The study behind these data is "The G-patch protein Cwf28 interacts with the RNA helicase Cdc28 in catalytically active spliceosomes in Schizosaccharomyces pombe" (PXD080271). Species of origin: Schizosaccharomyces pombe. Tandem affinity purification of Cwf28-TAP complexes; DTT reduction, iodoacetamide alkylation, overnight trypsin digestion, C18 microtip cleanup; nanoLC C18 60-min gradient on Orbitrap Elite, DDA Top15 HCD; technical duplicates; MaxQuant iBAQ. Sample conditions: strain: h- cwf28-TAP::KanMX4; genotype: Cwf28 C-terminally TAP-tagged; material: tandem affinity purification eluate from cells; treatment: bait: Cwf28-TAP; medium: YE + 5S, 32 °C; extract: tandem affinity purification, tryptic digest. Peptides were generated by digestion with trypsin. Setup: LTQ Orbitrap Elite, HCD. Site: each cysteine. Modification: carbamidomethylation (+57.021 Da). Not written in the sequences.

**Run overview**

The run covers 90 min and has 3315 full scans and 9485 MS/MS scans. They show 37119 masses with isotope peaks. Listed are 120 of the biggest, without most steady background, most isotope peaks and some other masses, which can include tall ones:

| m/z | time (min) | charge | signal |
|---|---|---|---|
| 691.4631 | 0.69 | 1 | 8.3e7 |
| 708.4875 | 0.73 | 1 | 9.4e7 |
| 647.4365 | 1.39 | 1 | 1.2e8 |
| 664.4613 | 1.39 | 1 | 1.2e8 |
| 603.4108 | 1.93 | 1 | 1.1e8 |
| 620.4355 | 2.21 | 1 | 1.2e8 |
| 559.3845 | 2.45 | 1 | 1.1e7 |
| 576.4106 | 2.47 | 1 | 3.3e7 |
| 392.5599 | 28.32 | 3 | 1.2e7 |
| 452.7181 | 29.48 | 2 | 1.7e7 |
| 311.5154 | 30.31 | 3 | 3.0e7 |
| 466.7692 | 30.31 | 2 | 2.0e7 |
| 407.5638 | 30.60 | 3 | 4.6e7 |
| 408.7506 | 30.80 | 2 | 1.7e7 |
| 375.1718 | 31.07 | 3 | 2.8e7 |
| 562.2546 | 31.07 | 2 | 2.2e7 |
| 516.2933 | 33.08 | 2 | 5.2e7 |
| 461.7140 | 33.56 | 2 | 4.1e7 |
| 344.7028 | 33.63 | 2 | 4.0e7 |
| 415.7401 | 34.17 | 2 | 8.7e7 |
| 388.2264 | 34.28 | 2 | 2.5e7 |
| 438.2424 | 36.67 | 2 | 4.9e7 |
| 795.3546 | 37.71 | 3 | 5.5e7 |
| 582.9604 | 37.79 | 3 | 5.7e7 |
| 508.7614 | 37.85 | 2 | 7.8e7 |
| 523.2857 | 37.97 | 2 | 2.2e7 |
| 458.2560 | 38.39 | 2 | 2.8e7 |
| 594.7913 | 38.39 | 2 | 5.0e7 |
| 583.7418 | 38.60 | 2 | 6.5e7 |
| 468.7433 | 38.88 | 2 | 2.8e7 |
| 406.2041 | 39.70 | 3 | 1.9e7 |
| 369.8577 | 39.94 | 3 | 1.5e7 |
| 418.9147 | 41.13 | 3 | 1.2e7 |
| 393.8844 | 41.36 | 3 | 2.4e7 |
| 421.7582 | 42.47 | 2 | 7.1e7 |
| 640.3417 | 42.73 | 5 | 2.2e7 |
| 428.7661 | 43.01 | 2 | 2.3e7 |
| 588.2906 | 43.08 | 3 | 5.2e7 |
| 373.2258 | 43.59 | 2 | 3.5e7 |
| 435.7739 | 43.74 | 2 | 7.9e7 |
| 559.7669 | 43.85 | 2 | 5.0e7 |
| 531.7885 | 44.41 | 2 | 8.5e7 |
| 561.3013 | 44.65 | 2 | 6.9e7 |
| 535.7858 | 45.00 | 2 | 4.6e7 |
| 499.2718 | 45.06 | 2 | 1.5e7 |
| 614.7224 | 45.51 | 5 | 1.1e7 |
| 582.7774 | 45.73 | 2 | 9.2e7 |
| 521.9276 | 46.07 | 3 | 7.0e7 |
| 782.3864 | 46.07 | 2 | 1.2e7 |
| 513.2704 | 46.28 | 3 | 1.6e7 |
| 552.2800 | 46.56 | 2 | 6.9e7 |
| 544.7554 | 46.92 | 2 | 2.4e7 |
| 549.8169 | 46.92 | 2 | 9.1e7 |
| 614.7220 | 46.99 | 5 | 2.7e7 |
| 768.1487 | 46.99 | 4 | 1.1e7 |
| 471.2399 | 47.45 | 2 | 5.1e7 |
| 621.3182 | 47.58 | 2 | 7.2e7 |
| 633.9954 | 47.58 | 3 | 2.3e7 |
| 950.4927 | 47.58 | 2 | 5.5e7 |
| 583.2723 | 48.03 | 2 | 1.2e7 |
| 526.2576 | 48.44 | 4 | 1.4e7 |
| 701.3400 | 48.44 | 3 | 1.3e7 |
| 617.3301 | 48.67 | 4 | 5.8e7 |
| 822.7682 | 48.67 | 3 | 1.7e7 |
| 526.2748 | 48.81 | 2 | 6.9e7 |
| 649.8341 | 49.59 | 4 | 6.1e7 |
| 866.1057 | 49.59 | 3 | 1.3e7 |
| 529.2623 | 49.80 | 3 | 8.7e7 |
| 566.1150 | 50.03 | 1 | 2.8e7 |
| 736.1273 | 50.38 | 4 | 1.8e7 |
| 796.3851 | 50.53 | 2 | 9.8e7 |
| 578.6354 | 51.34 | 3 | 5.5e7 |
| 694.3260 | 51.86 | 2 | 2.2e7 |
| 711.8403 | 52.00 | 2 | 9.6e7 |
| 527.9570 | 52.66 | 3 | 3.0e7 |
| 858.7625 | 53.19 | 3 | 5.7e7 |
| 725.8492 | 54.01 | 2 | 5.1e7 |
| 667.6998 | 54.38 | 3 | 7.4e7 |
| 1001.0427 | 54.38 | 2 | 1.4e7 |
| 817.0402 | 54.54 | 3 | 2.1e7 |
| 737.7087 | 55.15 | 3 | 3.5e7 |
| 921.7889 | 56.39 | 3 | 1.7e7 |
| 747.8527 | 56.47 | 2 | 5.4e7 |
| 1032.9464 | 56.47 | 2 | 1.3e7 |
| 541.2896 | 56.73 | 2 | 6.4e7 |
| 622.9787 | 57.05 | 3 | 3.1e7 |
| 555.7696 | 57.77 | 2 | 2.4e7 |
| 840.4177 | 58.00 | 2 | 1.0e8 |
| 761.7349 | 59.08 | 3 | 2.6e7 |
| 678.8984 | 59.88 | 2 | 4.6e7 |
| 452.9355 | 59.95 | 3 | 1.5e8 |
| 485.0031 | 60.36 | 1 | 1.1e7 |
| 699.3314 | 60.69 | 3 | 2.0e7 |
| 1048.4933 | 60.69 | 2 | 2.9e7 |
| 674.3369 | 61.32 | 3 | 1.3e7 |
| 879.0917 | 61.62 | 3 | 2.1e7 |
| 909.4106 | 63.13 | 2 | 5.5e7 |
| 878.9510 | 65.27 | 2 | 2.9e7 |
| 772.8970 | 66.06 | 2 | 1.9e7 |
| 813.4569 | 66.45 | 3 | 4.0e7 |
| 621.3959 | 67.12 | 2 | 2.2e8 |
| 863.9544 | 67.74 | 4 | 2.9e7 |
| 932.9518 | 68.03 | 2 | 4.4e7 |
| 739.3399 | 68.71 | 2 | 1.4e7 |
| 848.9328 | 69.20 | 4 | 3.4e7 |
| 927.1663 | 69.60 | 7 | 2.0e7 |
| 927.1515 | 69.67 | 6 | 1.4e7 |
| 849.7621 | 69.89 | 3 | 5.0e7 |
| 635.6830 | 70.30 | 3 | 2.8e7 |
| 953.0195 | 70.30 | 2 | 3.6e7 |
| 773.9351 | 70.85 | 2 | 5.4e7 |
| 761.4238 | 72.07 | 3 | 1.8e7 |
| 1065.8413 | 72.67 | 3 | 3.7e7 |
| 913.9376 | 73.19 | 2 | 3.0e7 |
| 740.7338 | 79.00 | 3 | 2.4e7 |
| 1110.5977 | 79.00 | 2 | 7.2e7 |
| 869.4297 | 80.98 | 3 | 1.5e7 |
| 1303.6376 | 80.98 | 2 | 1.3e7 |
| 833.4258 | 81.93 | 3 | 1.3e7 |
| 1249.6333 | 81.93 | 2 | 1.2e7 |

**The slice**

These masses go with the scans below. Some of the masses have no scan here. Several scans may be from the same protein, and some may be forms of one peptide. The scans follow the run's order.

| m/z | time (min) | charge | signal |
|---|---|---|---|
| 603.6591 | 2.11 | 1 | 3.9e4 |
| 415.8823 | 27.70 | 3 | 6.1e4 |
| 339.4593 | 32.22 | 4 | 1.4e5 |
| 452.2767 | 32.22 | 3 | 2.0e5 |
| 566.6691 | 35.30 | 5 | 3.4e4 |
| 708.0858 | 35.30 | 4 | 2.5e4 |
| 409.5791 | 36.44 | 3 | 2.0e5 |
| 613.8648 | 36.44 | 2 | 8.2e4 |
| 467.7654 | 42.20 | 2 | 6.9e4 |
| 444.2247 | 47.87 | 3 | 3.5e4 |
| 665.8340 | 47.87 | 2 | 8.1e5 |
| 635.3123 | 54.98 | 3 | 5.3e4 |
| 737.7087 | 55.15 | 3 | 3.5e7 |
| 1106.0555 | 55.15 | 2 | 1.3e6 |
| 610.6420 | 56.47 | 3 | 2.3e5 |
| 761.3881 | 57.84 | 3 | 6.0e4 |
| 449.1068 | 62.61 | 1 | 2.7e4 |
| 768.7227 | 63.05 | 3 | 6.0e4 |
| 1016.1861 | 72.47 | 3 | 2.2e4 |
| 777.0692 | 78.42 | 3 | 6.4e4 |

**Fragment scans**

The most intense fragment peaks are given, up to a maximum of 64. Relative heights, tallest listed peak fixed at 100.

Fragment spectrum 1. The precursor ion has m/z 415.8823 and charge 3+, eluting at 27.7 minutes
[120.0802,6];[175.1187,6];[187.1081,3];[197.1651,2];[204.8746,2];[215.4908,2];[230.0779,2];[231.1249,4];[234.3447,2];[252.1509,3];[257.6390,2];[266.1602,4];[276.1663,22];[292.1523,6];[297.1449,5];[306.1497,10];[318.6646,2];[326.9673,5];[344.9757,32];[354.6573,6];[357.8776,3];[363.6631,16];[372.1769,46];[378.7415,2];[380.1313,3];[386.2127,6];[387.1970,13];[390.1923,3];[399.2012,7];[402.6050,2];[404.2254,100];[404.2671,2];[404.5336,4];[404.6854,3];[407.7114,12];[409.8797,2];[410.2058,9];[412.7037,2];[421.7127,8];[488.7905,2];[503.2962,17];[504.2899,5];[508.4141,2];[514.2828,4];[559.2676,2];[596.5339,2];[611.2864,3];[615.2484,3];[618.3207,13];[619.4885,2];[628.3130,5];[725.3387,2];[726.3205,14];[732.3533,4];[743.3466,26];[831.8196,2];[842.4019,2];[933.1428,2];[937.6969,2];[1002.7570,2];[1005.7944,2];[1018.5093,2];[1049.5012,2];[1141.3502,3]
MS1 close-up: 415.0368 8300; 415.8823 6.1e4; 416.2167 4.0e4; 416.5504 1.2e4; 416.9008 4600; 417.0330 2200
Rank 1: KHFTNDVQTR
Estimated confidence: secure
From: Protein kinase dsk1 (dsk1, P36616)
Peak annotations: {"120.08": "imm(F)", "175.12": "y1", "230.08": "int ND", "252.15": "y4++", "257.64": "b4++", "266.16": "b2", "276.17": "y2", "306.15": "b5-NH3++", "363.66": "b6-NH3++", "372.18": "b6++", "386.21": "y3-H2O", "387.20": "y3-NH3", "404.23": "y3", "409.88": "precursor-H2O+++", "410.21": "precursor-NH3+++", "412.70": "b7-H2O++", "421.71": "b7++", "503.30": "y4", "514.28": "b4", "559.27": "y9++", "611.29": "b5-NH3", "618.32": "y5", "628.31": "b5", "725.34": "b6-H2O", "726.32": "b6-NH3", "732.35": "y6", "743.35": "b6", "842.40": "b7"}

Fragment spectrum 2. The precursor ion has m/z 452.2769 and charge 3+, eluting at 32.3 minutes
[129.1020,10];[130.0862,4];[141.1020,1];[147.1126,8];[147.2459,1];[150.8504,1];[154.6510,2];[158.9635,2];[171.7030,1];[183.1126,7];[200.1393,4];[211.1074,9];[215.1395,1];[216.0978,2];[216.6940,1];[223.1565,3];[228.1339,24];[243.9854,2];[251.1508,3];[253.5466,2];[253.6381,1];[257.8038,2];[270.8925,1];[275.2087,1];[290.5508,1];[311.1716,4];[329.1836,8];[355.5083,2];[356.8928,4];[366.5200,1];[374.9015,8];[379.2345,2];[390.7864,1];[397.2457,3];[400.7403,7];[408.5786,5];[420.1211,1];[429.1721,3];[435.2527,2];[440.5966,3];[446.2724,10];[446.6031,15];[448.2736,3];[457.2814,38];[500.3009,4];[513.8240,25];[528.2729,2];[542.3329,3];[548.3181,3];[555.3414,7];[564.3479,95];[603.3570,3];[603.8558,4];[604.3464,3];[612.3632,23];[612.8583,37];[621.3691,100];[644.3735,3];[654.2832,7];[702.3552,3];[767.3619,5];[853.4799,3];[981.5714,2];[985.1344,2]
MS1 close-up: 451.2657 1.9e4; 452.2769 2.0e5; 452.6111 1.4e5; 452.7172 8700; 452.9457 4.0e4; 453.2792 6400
Rank 1: INTLIRPNGTKK
Estimated confidence: secure
From: Large ribosomal subunit protein uL23A (rpl2501, Q10330) (or a close relative)
Peak annotations: {"129.10": "y1-H2O", "130.09": "y1-NH3", "147.11": "y1", "200.14": "a2", "211.11": "b2-NH3", "215.14": "int TL", "216.10": "int NT", "228.13": "b2", "275.21": "y2", "311.17": "b3-H2O", "329.18": "b3", "400.74": "y7++", "446.27": "precursor-H2O+++", "446.60": "precursor-NH3+++", "448.27": "y8-H2O++", "457.28": "y8++", "513.82": "y9++", "564.35": "y10++", "612.36": "y11-H2O++", "612.86": "y11-NH3++", "621.37": "y11++", "644.37": "y6"}

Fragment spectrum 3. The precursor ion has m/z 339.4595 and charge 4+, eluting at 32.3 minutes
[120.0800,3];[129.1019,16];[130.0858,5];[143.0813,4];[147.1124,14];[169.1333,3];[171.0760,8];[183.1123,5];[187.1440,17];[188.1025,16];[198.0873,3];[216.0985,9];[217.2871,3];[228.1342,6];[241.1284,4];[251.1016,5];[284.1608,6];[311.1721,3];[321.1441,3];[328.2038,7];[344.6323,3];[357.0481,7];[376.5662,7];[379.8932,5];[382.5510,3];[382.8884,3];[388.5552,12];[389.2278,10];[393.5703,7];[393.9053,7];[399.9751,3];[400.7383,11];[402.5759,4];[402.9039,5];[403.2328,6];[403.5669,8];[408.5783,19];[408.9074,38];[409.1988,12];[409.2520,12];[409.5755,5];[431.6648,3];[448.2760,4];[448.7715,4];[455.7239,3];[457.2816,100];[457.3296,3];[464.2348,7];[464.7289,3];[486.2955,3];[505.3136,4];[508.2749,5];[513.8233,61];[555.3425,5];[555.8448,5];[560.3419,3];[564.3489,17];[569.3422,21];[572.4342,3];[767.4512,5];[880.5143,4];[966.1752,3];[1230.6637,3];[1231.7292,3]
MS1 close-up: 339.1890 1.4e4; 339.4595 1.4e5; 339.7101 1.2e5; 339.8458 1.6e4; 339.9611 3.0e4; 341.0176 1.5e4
The same neutral mass as scan 2, at another charge and at about the same time. Recurring here: that scan's b2, y1, y7++, y8++, y9++ and y10++.
Rank 1: INTLIRPNGTKK
Estimated confidence: secure
From: Large ribosomal subunit protein uL23A (rpl2501, Q10330) (or a close relative)
Peak annotations: {"129.10": "y1-H2O", "130.09": "y1-NH3", "147.11": "y1", "183.11": "y5+++", "188.10": "int NT-CO", "198.09": "int NT-H2O", "216.10": "int NT", "228.13": "b2", "311.17": "b3-H2O", "376.57": "y10+++", "400.74": "y7++", "448.28": "y8-H2O++", "448.77": "y8-NH3++", "457.28": "y8++", "505.31": "y9-NH3++", "513.82": "y9++", "555.34": "b5", "564.35": "y10++"}

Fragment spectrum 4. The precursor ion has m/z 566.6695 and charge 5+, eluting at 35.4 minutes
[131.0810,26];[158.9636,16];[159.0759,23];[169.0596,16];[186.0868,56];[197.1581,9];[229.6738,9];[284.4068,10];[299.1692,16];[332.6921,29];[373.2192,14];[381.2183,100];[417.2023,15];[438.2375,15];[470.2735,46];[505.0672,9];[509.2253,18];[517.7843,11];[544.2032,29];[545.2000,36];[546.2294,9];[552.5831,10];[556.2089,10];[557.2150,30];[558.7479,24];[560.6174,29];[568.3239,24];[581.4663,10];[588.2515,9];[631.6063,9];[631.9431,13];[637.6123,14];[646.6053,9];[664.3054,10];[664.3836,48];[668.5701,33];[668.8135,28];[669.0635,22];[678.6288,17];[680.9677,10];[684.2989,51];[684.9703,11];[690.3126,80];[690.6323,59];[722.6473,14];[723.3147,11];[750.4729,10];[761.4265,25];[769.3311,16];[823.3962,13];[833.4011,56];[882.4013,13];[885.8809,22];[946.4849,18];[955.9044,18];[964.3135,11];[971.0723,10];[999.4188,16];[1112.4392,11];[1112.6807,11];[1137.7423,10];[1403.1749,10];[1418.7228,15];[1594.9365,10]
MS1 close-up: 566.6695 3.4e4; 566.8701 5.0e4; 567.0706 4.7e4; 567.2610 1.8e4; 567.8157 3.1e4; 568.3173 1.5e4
Rank 1: ASSSFHESSLTSSTHSHPSNPPPPPTR
Estimated confidence: probable
From: RNA-binding protein rsd1 (rsd1, O13845)
Peak annotations: {"131.08": "a2", "159.08": "b2", "332.69": "y6++", "373.22": "y3", "381.22": "y7++", "438.24": "y8++", "470.27": "y4", "558.75": "b11-H2O++", "664.38": "y6", "690.31": "b20+++", "722.65": "b21+++", "761.43": "y7", "885.88": "b17++", "946.48": "y18-H2O++"}

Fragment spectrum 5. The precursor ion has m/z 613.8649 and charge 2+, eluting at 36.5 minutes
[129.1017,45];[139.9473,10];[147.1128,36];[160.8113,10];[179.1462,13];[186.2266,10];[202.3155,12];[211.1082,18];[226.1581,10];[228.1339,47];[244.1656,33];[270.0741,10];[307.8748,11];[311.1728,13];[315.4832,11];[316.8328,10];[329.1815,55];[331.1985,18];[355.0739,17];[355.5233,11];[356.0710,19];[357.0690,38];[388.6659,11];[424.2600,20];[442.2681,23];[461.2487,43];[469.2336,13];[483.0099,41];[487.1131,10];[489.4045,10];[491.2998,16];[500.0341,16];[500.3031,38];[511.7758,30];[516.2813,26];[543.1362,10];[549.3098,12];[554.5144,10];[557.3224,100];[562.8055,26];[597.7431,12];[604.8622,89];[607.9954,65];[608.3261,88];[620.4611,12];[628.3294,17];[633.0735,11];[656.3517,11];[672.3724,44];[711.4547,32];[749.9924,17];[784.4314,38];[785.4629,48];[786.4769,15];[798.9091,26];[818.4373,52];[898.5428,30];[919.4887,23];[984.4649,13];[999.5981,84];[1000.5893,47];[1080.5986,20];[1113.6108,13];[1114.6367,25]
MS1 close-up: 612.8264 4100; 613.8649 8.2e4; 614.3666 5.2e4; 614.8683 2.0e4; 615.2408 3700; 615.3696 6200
Against scan 2, the neutral mass is about 128.09 Da lighter. Recurring here: that scan's b2, b3 and y1. Moved by the same mass, divided by the ion's charge: that scan's y6 to 516.28 (y5 here), y10++ to 500.30 (y9++ here), y11++ to 557.32 (y10++ here).
Rank 1: INTLIRPNGTK
Estimated confidence: secure
From: Large ribosomal subunit protein uL23A (rpl2501, Q10330) (or a close relative)
Peak annotations: {"129.10": "y1-H2O", "147.11": "y1", "211.11": "b2-NH3", "228.13": "b2", "311.17": "b3-H2O", "329.18": "b3", "424.26": "b4-H2O", "442.27": "b4", "491.30": "y9-H2O++", "500.30": "y9++", "516.28": "y5", "557.32": "y10++", "604.86": "precursor-H2O++", "672.37": "y6", "711.45": "b6", "785.46": "y7", "898.54": "y8", "999.60": "y9", "1080.60": "b10"}

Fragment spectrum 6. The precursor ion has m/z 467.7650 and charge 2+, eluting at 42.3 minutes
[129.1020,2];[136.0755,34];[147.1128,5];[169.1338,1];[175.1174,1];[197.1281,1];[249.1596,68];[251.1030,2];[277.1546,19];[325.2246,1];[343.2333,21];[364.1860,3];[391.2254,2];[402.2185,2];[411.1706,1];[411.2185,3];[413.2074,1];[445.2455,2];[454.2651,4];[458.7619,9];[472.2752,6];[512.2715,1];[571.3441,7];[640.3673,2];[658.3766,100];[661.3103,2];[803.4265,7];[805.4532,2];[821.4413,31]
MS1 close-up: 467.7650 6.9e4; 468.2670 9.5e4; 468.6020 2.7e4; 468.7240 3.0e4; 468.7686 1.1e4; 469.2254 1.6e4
Rank 1: LYSVEPVK
Estimated confidence: secure
From: Large ribosomal subunit protein uL23A (rpl2501, Q10330)
Peak annotations: {"129.10": "y1-H2O", "136.08": "imm(Y)", "147.11": "y1", "169.13": "int PV-CO", "197.13": "int PV", "249.16": "a2", "251.10": "int YS", "277.15": "b2", "325.22": "y3-H2O", "343.23": "y3", "364.19": "b3", "402.22": "y7-H2O++", "411.22": "y7++", "445.25": "b4-H2O", "454.27": "y4-H2O", "458.76": "precursor-H2O++", "472.28": "y4", "571.34": "y5", "640.37": "y6-H2O", "658.38": "y6", "803.43": "y7-H2O", "821.44": "y7"}

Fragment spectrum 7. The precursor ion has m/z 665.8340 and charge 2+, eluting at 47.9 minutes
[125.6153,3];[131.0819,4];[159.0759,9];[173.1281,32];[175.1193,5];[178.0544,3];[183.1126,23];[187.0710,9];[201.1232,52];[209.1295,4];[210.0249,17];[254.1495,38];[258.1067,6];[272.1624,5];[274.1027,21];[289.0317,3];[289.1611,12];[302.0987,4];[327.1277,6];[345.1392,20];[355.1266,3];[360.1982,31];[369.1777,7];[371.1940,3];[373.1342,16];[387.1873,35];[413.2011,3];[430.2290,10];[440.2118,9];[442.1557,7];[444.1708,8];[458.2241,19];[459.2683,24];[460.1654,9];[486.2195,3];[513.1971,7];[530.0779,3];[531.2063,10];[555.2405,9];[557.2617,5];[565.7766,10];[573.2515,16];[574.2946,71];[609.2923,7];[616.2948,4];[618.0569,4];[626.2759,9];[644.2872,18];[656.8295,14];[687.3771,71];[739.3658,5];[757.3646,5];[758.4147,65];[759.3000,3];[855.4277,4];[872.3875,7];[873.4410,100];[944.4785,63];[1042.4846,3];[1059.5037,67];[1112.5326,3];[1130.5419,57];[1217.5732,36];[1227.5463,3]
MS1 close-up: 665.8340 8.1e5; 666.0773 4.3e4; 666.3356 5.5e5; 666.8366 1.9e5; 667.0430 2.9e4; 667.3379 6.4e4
Rank 1: LSADADALDVANR
Estimated confidence: secure
From: Large ribosomal subunit protein uL23A (rpl2501, Q10330) (or a close relative)
Peak annotations: {"131.08": "int SA-CO", "159.08": "int SA", "173.13": "a2", "175.12": "y1", "183.11": "b2-H2O", "187.07": "int AD", "201.12": "b2", "254.15": "b3-H2O", "258.11": "int ADA", "272.16": "b3", "274.10": "int SAD", "289.16": "y2", "302.10": "int DAD", "345.14": "int SADA", "360.20": "y3", "369.18": "b4-H2O", "371.19": "y7-NH3++", "373.13": "int ADAD", "387.19": "b4", "430.23": "a5", "440.21": "b5-H2O", "458.22": "b5", "459.27": "y4", "555.24": "b6-H2O", "557.26": "y5-NH3", "565.78": "y11++", "573.25": "b6", "574.29": "y5", "609.29": "y12++", "616.29": "a7", "626.28": "b7-H2O", "644.29": "b7", "656.83": "precursor-H2O++", "687.38": "y6", "739.37": "b8-H2O", "757.36": "b8", "758.41": "y7", "855.43": "y8-H2O", "873.44": "y8", "944.48": "y9", "1059.50": "y10", "1112.53": "y11-H2O", "1130.54": "y11", "1217.57": "y12"}

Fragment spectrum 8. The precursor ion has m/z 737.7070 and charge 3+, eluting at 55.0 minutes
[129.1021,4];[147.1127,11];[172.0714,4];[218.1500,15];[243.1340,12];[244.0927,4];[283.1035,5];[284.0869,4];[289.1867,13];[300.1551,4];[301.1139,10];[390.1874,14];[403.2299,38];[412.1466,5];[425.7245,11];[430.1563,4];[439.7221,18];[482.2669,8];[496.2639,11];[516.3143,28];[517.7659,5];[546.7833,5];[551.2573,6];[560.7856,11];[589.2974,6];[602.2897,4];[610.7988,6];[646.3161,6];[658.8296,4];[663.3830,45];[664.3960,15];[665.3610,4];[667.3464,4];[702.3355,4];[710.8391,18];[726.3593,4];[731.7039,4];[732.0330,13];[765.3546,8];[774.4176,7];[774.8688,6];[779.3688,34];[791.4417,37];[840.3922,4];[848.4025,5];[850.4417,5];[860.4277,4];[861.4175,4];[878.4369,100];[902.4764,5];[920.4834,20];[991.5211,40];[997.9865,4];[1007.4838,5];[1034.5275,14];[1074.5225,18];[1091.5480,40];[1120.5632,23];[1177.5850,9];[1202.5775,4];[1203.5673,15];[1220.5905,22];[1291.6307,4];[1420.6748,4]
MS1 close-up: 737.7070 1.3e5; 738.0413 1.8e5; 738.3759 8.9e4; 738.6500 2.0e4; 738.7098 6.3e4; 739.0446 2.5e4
Rank 1: LGEHNIDVLEGNEQFINAAK
Estimated confidence: secure
From: Trypsin (P00761, Sus scrofa), a common contaminant
Peak annotations: {"129.10": "y1-H2O", "147.11": "y1", "172.07": "int GN", "218.15": "y2", "243.13": "int LE", "244.09": "int NE", "283.10": "int EGN-H2O", "289.19": "y3", "300.16": "b3", "301.11": "int EGN", "390.19": "b7++", "403.23": "y4", "430.16": "int EGNE", "439.72": "b8++", "496.26": "b9++", "516.31": "y5", "517.77": "y9++", "551.26": "b5", "560.79": "b10++", "589.30": "b11++", "602.29": "y11-NH3++", "610.80": "y11++", "646.32": "b12++", "658.83": "y12-NH3++", "663.38": "y6", "667.35": "y12++", "710.84": "b13++", "731.70": "precursor-H2O+++", "732.03": "precursor-NH3+++", "774.42": "y7-NH3", "774.87": "b14++", "779.37": "b7", "791.44": "y7", "848.40": "b15++", "850.44": "a8", "860.43": "b8-H2O", "861.42": "b8-NH3", "878.44": "b8", "902.48": "y8-H2O", "920.48": "y8", "991.52": "b9", "1034.53": "y9", "1074.52": "y10-NH3", "1091.55": "y10", "1120.56": "b10", "1177.59": "b11", "1202.58": "y11-H2O", "1203.57": "y11-NH3", "1220.59": "y11", "1291.63": "b12", "1420.67": "b13"}

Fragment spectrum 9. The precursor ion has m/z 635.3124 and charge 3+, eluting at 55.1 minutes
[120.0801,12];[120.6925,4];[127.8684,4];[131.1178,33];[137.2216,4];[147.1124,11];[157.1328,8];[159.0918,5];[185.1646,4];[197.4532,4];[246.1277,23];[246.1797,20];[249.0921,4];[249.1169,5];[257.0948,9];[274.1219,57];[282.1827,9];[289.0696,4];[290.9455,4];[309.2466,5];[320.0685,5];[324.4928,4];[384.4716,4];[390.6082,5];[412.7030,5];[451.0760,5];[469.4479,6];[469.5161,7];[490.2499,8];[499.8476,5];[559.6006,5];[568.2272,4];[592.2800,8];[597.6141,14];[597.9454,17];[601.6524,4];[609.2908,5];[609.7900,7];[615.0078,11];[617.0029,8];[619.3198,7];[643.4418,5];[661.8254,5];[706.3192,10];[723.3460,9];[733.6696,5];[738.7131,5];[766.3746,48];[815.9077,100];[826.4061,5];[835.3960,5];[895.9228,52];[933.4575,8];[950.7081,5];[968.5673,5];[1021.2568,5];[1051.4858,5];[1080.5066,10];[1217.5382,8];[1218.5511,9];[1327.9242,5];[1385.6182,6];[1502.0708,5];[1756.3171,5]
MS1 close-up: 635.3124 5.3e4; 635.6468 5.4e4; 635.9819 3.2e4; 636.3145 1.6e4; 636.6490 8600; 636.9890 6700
Rank 1: LCVSNIHFNLTDEDVK
Estimated confidence: secure
From: RNA-binding protein rsd1 (rsd1, O13845)
Peak annotations: {"120.08": "imm(F)", "147.11": "y1", "246.13": "a2", "246.18": "y2", "274.12": "b2", "412.70": "b7++", "490.25": "y4", "597.61": "y15+++", "597.95": "y15+++ isotope", "609.29": "y10++", "609.79": "y10++ isotope", "706.32": "y6", "766.37": "y13++", "815.91": "y14++", "895.92": "y15++", "933.46": "y8", "1080.51": "y9"}

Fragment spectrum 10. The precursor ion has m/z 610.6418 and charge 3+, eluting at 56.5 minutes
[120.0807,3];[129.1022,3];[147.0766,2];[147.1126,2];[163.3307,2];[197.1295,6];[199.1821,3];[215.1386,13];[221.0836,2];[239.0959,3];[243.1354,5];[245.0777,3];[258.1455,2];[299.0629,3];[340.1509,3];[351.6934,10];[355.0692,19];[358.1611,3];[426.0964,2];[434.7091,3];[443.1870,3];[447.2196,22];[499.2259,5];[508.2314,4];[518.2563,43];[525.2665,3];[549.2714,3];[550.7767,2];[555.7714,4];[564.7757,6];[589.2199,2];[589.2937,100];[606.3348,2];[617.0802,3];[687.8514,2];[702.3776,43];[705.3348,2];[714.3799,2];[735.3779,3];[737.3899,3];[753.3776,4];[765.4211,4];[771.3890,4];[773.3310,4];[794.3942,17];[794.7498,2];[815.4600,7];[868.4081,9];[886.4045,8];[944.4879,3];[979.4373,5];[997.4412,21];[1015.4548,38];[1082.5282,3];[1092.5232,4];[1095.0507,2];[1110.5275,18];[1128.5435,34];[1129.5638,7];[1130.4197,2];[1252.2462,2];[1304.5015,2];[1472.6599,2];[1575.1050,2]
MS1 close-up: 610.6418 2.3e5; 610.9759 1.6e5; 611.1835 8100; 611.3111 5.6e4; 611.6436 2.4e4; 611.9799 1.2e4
Rank 1: ELDGKDIDELIAAGNEK
Estimated confidence: secure
From: Large ribosomal subunit protein P2C (rpp203, O14317)
Peak annotations: {"129.10": "y1-H2O", "147.11": "y1", "215.14": "a2", "243.14": "b2", "245.08": "int DE", "258.15": "y2-H2O", "340.15": "b3-H2O", "351.69": "y7++", "358.16": "b3", "434.71": "b8-H2O++", "447.22": "y4", "499.23": "b9-H2O++", "508.23": "b9++", "518.26": "y5", "525.27": "b5-H2O", "555.77": "b10-H2O++", "564.78": "b10++", "589.29": "y6", "702.38": "y7", "753.38": "b7-H2O", "771.39": "b7", "794.39": "y15++", "815.46": "y8", "868.41": "b8-H2O", "886.40": "b8", "997.44": "b9-H2O", "1015.45": "b9", "1110.53": "b10-H2O", "1128.54": "b10"}

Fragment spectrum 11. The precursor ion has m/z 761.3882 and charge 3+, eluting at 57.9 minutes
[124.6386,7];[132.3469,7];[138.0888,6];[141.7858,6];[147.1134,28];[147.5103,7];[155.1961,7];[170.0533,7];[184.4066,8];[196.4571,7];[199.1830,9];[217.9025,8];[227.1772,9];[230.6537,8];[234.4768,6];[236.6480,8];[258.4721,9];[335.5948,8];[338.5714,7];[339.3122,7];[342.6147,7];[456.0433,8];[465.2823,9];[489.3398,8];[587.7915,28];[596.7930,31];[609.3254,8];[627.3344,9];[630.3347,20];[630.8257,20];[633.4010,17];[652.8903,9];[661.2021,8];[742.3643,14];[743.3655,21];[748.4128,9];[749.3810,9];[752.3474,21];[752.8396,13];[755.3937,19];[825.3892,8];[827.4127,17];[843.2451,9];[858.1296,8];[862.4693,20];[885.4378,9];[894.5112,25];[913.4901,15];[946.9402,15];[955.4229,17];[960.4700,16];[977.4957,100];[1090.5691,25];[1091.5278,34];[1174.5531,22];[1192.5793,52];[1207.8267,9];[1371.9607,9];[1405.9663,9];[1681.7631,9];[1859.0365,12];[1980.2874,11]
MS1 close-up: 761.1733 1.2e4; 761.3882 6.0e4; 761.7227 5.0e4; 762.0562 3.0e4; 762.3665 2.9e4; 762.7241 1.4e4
Rank 1: IITHPN(-17.03)FNGNTLDNDIM(+15.99)LIK
Estimated confidence: outside chance
Close rivals: IITHPNFNGN(-17.03)TLDNDIM(+15.99)LIK (outside chance); IITHPNFN(-17.03)GNTLDNDIM(+15.99)LIK (outside chance)
Same sequence; the site is what is uncertain.
From: Trypsin (P00761, Sus scrofa), a common contaminant, if the peptide is right
Peak annotations (top candidate): {"147.11": "y1", "199.18": "a2", "227.18": "b2", "465.28": "b4", "587.79": "b11-H2O++", "596.79": "b11++", "633.40": "y5", "748.41": "y6", "755.39": "precursor-H2O+++", "825.39": "b15++", "862.47": "y7", "946.94": "b17-NH3++", "955.42": "b17++", "960.47": "b9-NH3", "977.50": "b9", "1090.57": "y9", "1091.53": "b10", "1174.55": "b11-H2O", "1192.58": "b11"}

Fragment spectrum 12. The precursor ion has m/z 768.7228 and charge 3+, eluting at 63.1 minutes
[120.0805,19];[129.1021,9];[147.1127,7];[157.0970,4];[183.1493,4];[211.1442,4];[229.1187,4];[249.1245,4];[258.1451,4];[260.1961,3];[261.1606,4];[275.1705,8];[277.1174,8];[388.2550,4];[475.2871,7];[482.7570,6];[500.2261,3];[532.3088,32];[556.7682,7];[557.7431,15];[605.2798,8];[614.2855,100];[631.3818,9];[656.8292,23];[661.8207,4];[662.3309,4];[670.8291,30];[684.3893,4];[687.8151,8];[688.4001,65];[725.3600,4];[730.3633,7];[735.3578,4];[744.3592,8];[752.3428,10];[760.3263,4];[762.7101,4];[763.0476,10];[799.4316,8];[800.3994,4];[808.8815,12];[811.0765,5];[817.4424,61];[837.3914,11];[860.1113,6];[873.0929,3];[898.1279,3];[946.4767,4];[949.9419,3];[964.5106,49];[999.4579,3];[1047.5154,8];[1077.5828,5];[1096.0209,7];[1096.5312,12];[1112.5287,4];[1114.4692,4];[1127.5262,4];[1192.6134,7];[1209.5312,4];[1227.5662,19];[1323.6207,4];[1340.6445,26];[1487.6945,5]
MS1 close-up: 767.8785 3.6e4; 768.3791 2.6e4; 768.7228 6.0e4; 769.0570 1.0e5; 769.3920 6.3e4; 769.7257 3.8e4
Rank 1: LPSVQHSTFDDLFEGVGSLQK
Estimated confidence: secure
From: Uncharacterized protein C1F5.05c (SPAC1F5.05c, Q10060)
Peak annotations: {"120.08": "imm(F)", "129.10": "y1-H2O", "147.11": "y1", "157.10": "int GV", "183.15": "a2", "211.14": "b2", "229.12": "int DL", "249.12": "int TF", "258.15": "y2-NH3", "261.16": "int LF", "275.17": "y2", "277.12": "int FE", "388.26": "y3", "475.29": "y4", "482.76": "y9++", "532.31": "y5", "556.77": "b10++", "605.28": "b11-H2O++", "614.29": "b11++", "631.38": "y6", "661.82": "b12-H2O++", "670.83": "b12++", "688.40": "y7", "735.36": "b13-H2O++", "744.36": "b13++", "762.71": "precursor-H2O+++", "763.05": "precursor-NH3+++", "799.43": "y8-H2O", "808.88": "b14++", "817.44": "y8", "837.39": "b15++", "949.94": "b18-H2O++", "964.51": "y9", "1047.52": "y19++", "1077.58": "y10", "1096.02": "y20++", "1096.53": "y20++ isotope", "1112.53": "b10", "1192.61": "y11", "1227.57": "b11", "1323.62": "b12-NH3", "1340.64": "b12", "1487.69": "b13"}

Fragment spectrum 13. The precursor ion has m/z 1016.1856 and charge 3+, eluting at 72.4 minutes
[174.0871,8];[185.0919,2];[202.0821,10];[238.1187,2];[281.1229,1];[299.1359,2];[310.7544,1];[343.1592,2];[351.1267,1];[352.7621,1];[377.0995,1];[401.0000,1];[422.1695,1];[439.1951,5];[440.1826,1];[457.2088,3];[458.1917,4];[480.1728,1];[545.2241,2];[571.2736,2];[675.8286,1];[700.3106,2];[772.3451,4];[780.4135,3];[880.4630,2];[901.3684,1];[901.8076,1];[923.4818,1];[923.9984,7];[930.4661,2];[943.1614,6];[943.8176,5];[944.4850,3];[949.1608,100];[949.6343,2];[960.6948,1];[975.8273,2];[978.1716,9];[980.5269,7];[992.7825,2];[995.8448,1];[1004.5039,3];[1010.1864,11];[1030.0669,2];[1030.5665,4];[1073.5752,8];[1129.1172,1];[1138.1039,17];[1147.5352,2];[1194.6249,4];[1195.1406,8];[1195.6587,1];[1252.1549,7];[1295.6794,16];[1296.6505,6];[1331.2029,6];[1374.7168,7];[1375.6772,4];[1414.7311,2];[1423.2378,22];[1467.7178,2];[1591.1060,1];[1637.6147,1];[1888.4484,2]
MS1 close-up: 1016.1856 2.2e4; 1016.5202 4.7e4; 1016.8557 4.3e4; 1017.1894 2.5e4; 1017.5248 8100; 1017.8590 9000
Rank 1: NSPSASDIESVLSTVGIESESERVEALIK
Estimated confidence: probable
From: Large ribosomal subunit protein P2C (rpp203, O14317)
Peak annotations: {"174.09": "a2", "185.09": "int SP", "202.08": "b2", "281.12": "b3-H2O", "299.14": "b3", "343.16": "int SPSA", "439.20": "b5-H2O", "440.18": "b5-NH3", "457.21": "b5", "571.27": "int PSASDI", "772.35": "b8", "780.41": "y14++", "880.46": "y16++", "924.00": "y17++", "949.16": "y27+++", "978.17": "y28+++", "980.53": "y18++", "1010.19": "precursor-H2O+++", "1030.07": "y19++", "1030.57": "y19++ isotope", "1073.58": "y20++", "1129.12": "y21-H2O++", "1138.10": "y21++", "1194.62": "y22++", "1252.15": "y23++", "1295.68": "y24++", "1331.20": "y25++", "1374.72": "y26++", "1414.73": "y27-NH3++", "1423.24": "y27++"}

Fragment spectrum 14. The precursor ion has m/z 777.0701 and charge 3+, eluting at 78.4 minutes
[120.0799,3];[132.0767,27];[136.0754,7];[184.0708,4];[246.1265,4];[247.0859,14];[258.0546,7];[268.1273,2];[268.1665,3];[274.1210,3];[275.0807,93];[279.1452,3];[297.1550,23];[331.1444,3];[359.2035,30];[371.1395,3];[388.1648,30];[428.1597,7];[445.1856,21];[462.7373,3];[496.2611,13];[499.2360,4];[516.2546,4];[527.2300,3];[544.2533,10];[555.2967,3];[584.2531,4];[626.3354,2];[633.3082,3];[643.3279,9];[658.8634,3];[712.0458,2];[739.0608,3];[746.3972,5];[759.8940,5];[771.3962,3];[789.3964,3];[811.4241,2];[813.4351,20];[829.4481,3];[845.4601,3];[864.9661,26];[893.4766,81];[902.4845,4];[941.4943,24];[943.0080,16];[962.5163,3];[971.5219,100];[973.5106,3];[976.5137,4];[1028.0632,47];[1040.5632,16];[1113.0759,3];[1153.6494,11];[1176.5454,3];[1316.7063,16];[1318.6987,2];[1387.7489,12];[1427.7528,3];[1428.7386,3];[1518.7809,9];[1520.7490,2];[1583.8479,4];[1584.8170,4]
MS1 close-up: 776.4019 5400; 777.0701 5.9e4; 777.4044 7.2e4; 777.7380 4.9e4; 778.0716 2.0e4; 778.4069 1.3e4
Rank 1: NCIGVGPIMAYLVQGLFHPSR
Estimated confidence: secure
From: U2 snRNP component prp10 (prp10, Q10178)
Peak annotations: {"120.08": "imm(F)", "136.08": "imm(Y)", "246.13": "int CI-CO", "247.09": "a2", "258.05": "b2-NH3", "268.17": "int GPI", "274.12": "int CI", "275.08": "b2", "331.14": "int CIG", "359.20": "y3", "371.14": "b3-NH3", "388.16": "b3", "428.16": "b4-NH3", "445.19": "b4", "462.74": "y8-NH3++", "496.26": "y4", "527.23": "b5-NH3", "544.25": "b5", "584.25": "b6-NH3", "643.33": "y5", "658.86": "y11++", "759.89": "y13++", "771.40": "precursor-NH3+++", "813.44": "y7", "864.97": "y15++", "893.48": "y16++", "941.49": "y8", "943.01": "y17++", "962.52": "y18-H2O++", "971.52": "y18++", "1028.06": "y19++", "1040.56": "y9", "1153.65": "y10", "1176.55": "b11", "1316.71": "y11", "1387.75": "y12", "1518.78": "y13"}

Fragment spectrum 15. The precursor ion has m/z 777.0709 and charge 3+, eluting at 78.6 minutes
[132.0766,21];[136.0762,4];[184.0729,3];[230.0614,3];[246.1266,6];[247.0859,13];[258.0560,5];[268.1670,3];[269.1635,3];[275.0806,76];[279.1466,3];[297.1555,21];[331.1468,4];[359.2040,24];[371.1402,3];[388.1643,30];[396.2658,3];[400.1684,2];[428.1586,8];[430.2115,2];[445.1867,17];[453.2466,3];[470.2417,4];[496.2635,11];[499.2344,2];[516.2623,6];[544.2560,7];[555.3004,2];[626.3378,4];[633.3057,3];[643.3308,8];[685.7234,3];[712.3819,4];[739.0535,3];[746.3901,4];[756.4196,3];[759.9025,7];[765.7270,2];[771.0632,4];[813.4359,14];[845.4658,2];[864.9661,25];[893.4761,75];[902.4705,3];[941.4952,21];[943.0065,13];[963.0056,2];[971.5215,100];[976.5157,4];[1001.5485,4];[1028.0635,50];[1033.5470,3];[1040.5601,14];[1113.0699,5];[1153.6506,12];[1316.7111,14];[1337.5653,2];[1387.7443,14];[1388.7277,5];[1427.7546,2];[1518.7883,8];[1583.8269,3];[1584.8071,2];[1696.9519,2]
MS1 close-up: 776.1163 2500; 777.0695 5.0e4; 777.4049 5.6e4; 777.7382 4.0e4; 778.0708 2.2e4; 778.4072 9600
The same precursor as scan 14 and at about the same time. Recurring here: that scan's y12, y13, y13++, y15++, y16++, y17++, y18++ and y19++.
Rank 1: NCIGVGPIMAYLVQGLFHPSR
Estimated confidence: secure
From: U2 snRNP component prp10 (prp10, Q10178)
Peak annotations: {"136.08": "imm(Y)", "247.09": "a2", "258.06": "b2-NH3", "268.17": "int GPI", "275.08": "b2", "359.20": "y3", "371.14": "b3-NH3", "388.16": "b3", "428.16": "b4-NH3", "430.21": "int CIGV", "445.19": "b4", "496.26": "y4", "516.26": "a5", "544.26": "b5", "643.33": "y5", "739.05": "y20+++", "756.42": "y6", "759.90": "y13++", "771.06": "precursor-H2O+++", "813.44": "y7", "864.97": "y15++", "893.48": "y16++", "941.50": "y8", "943.01": "y17++", "963.01": "y18-NH3++", "971.52": "y18++", "1028.06": "y19++", "1040.56": "y9", "1153.65": "y10", "1316.71": "y11", "1387.74": "y12", "1518.79": "y13"}

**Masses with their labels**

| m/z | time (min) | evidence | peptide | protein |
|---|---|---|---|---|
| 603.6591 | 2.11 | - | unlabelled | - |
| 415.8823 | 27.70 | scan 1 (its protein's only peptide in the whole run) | KHFTNDVQTR | dsk1 (rests on one peptide) |
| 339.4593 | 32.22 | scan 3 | INTLIRPNGTKK | rpl2501 (or a close relative) |
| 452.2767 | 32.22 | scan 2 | INTLIRPNGTKK | rpl2501 (or a close relative) |
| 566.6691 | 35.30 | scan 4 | ASSSFHESSLTSSTHSHPSNPPPPPTR | rsd1 |
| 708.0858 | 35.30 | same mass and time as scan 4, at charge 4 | ASSSFHESSLTSSTHSHPSNPPPPPTR | rsd1 |
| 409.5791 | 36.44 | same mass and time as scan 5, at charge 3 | INTLIRPNGTK | rpl2501 (or a close relative) |
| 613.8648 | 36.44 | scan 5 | INTLIRPNGTK | rpl2501 (or a close relative) |
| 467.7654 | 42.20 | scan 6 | LYSVEPVK | rpl2501 |
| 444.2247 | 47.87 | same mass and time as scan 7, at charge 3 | LSADADALDVANR | rpl2501 (or a close relative) |
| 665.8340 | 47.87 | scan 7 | LSADADALDVANR | rpl2501 (or a close relative) |
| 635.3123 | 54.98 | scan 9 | LCVSNIHFNLTDEDVK | rsd1 |
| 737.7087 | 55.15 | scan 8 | LGEHNIDVLEGNEQFINAAK | Trypsin (P00761) of Sus scrofa, a contaminant |
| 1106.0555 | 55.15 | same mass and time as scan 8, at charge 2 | LGEHNIDVLEGNEQFINAAK | Trypsin (P00761) of Sus scrofa, a contaminant |
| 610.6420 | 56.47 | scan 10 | ELDGKDIDELIAAGNEK | rpp203 |
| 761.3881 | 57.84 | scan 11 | IITHPN(-17.03)FNGNTLDNDIM(+15.99)LIK (only a guess) | Trypsin (P00761) of Sus scrofa, a contaminant, if the peptide is right |
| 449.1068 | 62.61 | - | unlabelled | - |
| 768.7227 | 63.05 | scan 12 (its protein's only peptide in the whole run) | LPSVQHSTFDDLFEGVGSLQK | SPAC1F5.05c (rests on one peptide) |
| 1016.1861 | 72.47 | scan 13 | NSPSASDIESVLSTVGIESESERVEALIK | rpp203 |
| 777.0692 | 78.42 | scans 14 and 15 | NCIGVGPIMAYLVQGLFHPSR | prp10 |

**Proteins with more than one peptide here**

- Scans 2, 3, 5, 6 and 7: 4 peptides of Large ribosomal subunit protein uL23A (rpl2501, Q10330). These scans cover residues 101-120 and 125-137 of its 141 residues. 3 of the peptides could also come from a close relative.
- Scans 4 and 9: 2 peptides of RNA-binding protein rsd1 (rsd1, O13845). These scans cover residues 28-54 and 342-357 of its 603 residues.
- Scans 10 and 13: 2 peptides of Large ribosomal subunit protein P2C (rpp203, O14317). These scans cover residues 16-61 of its 110 residues.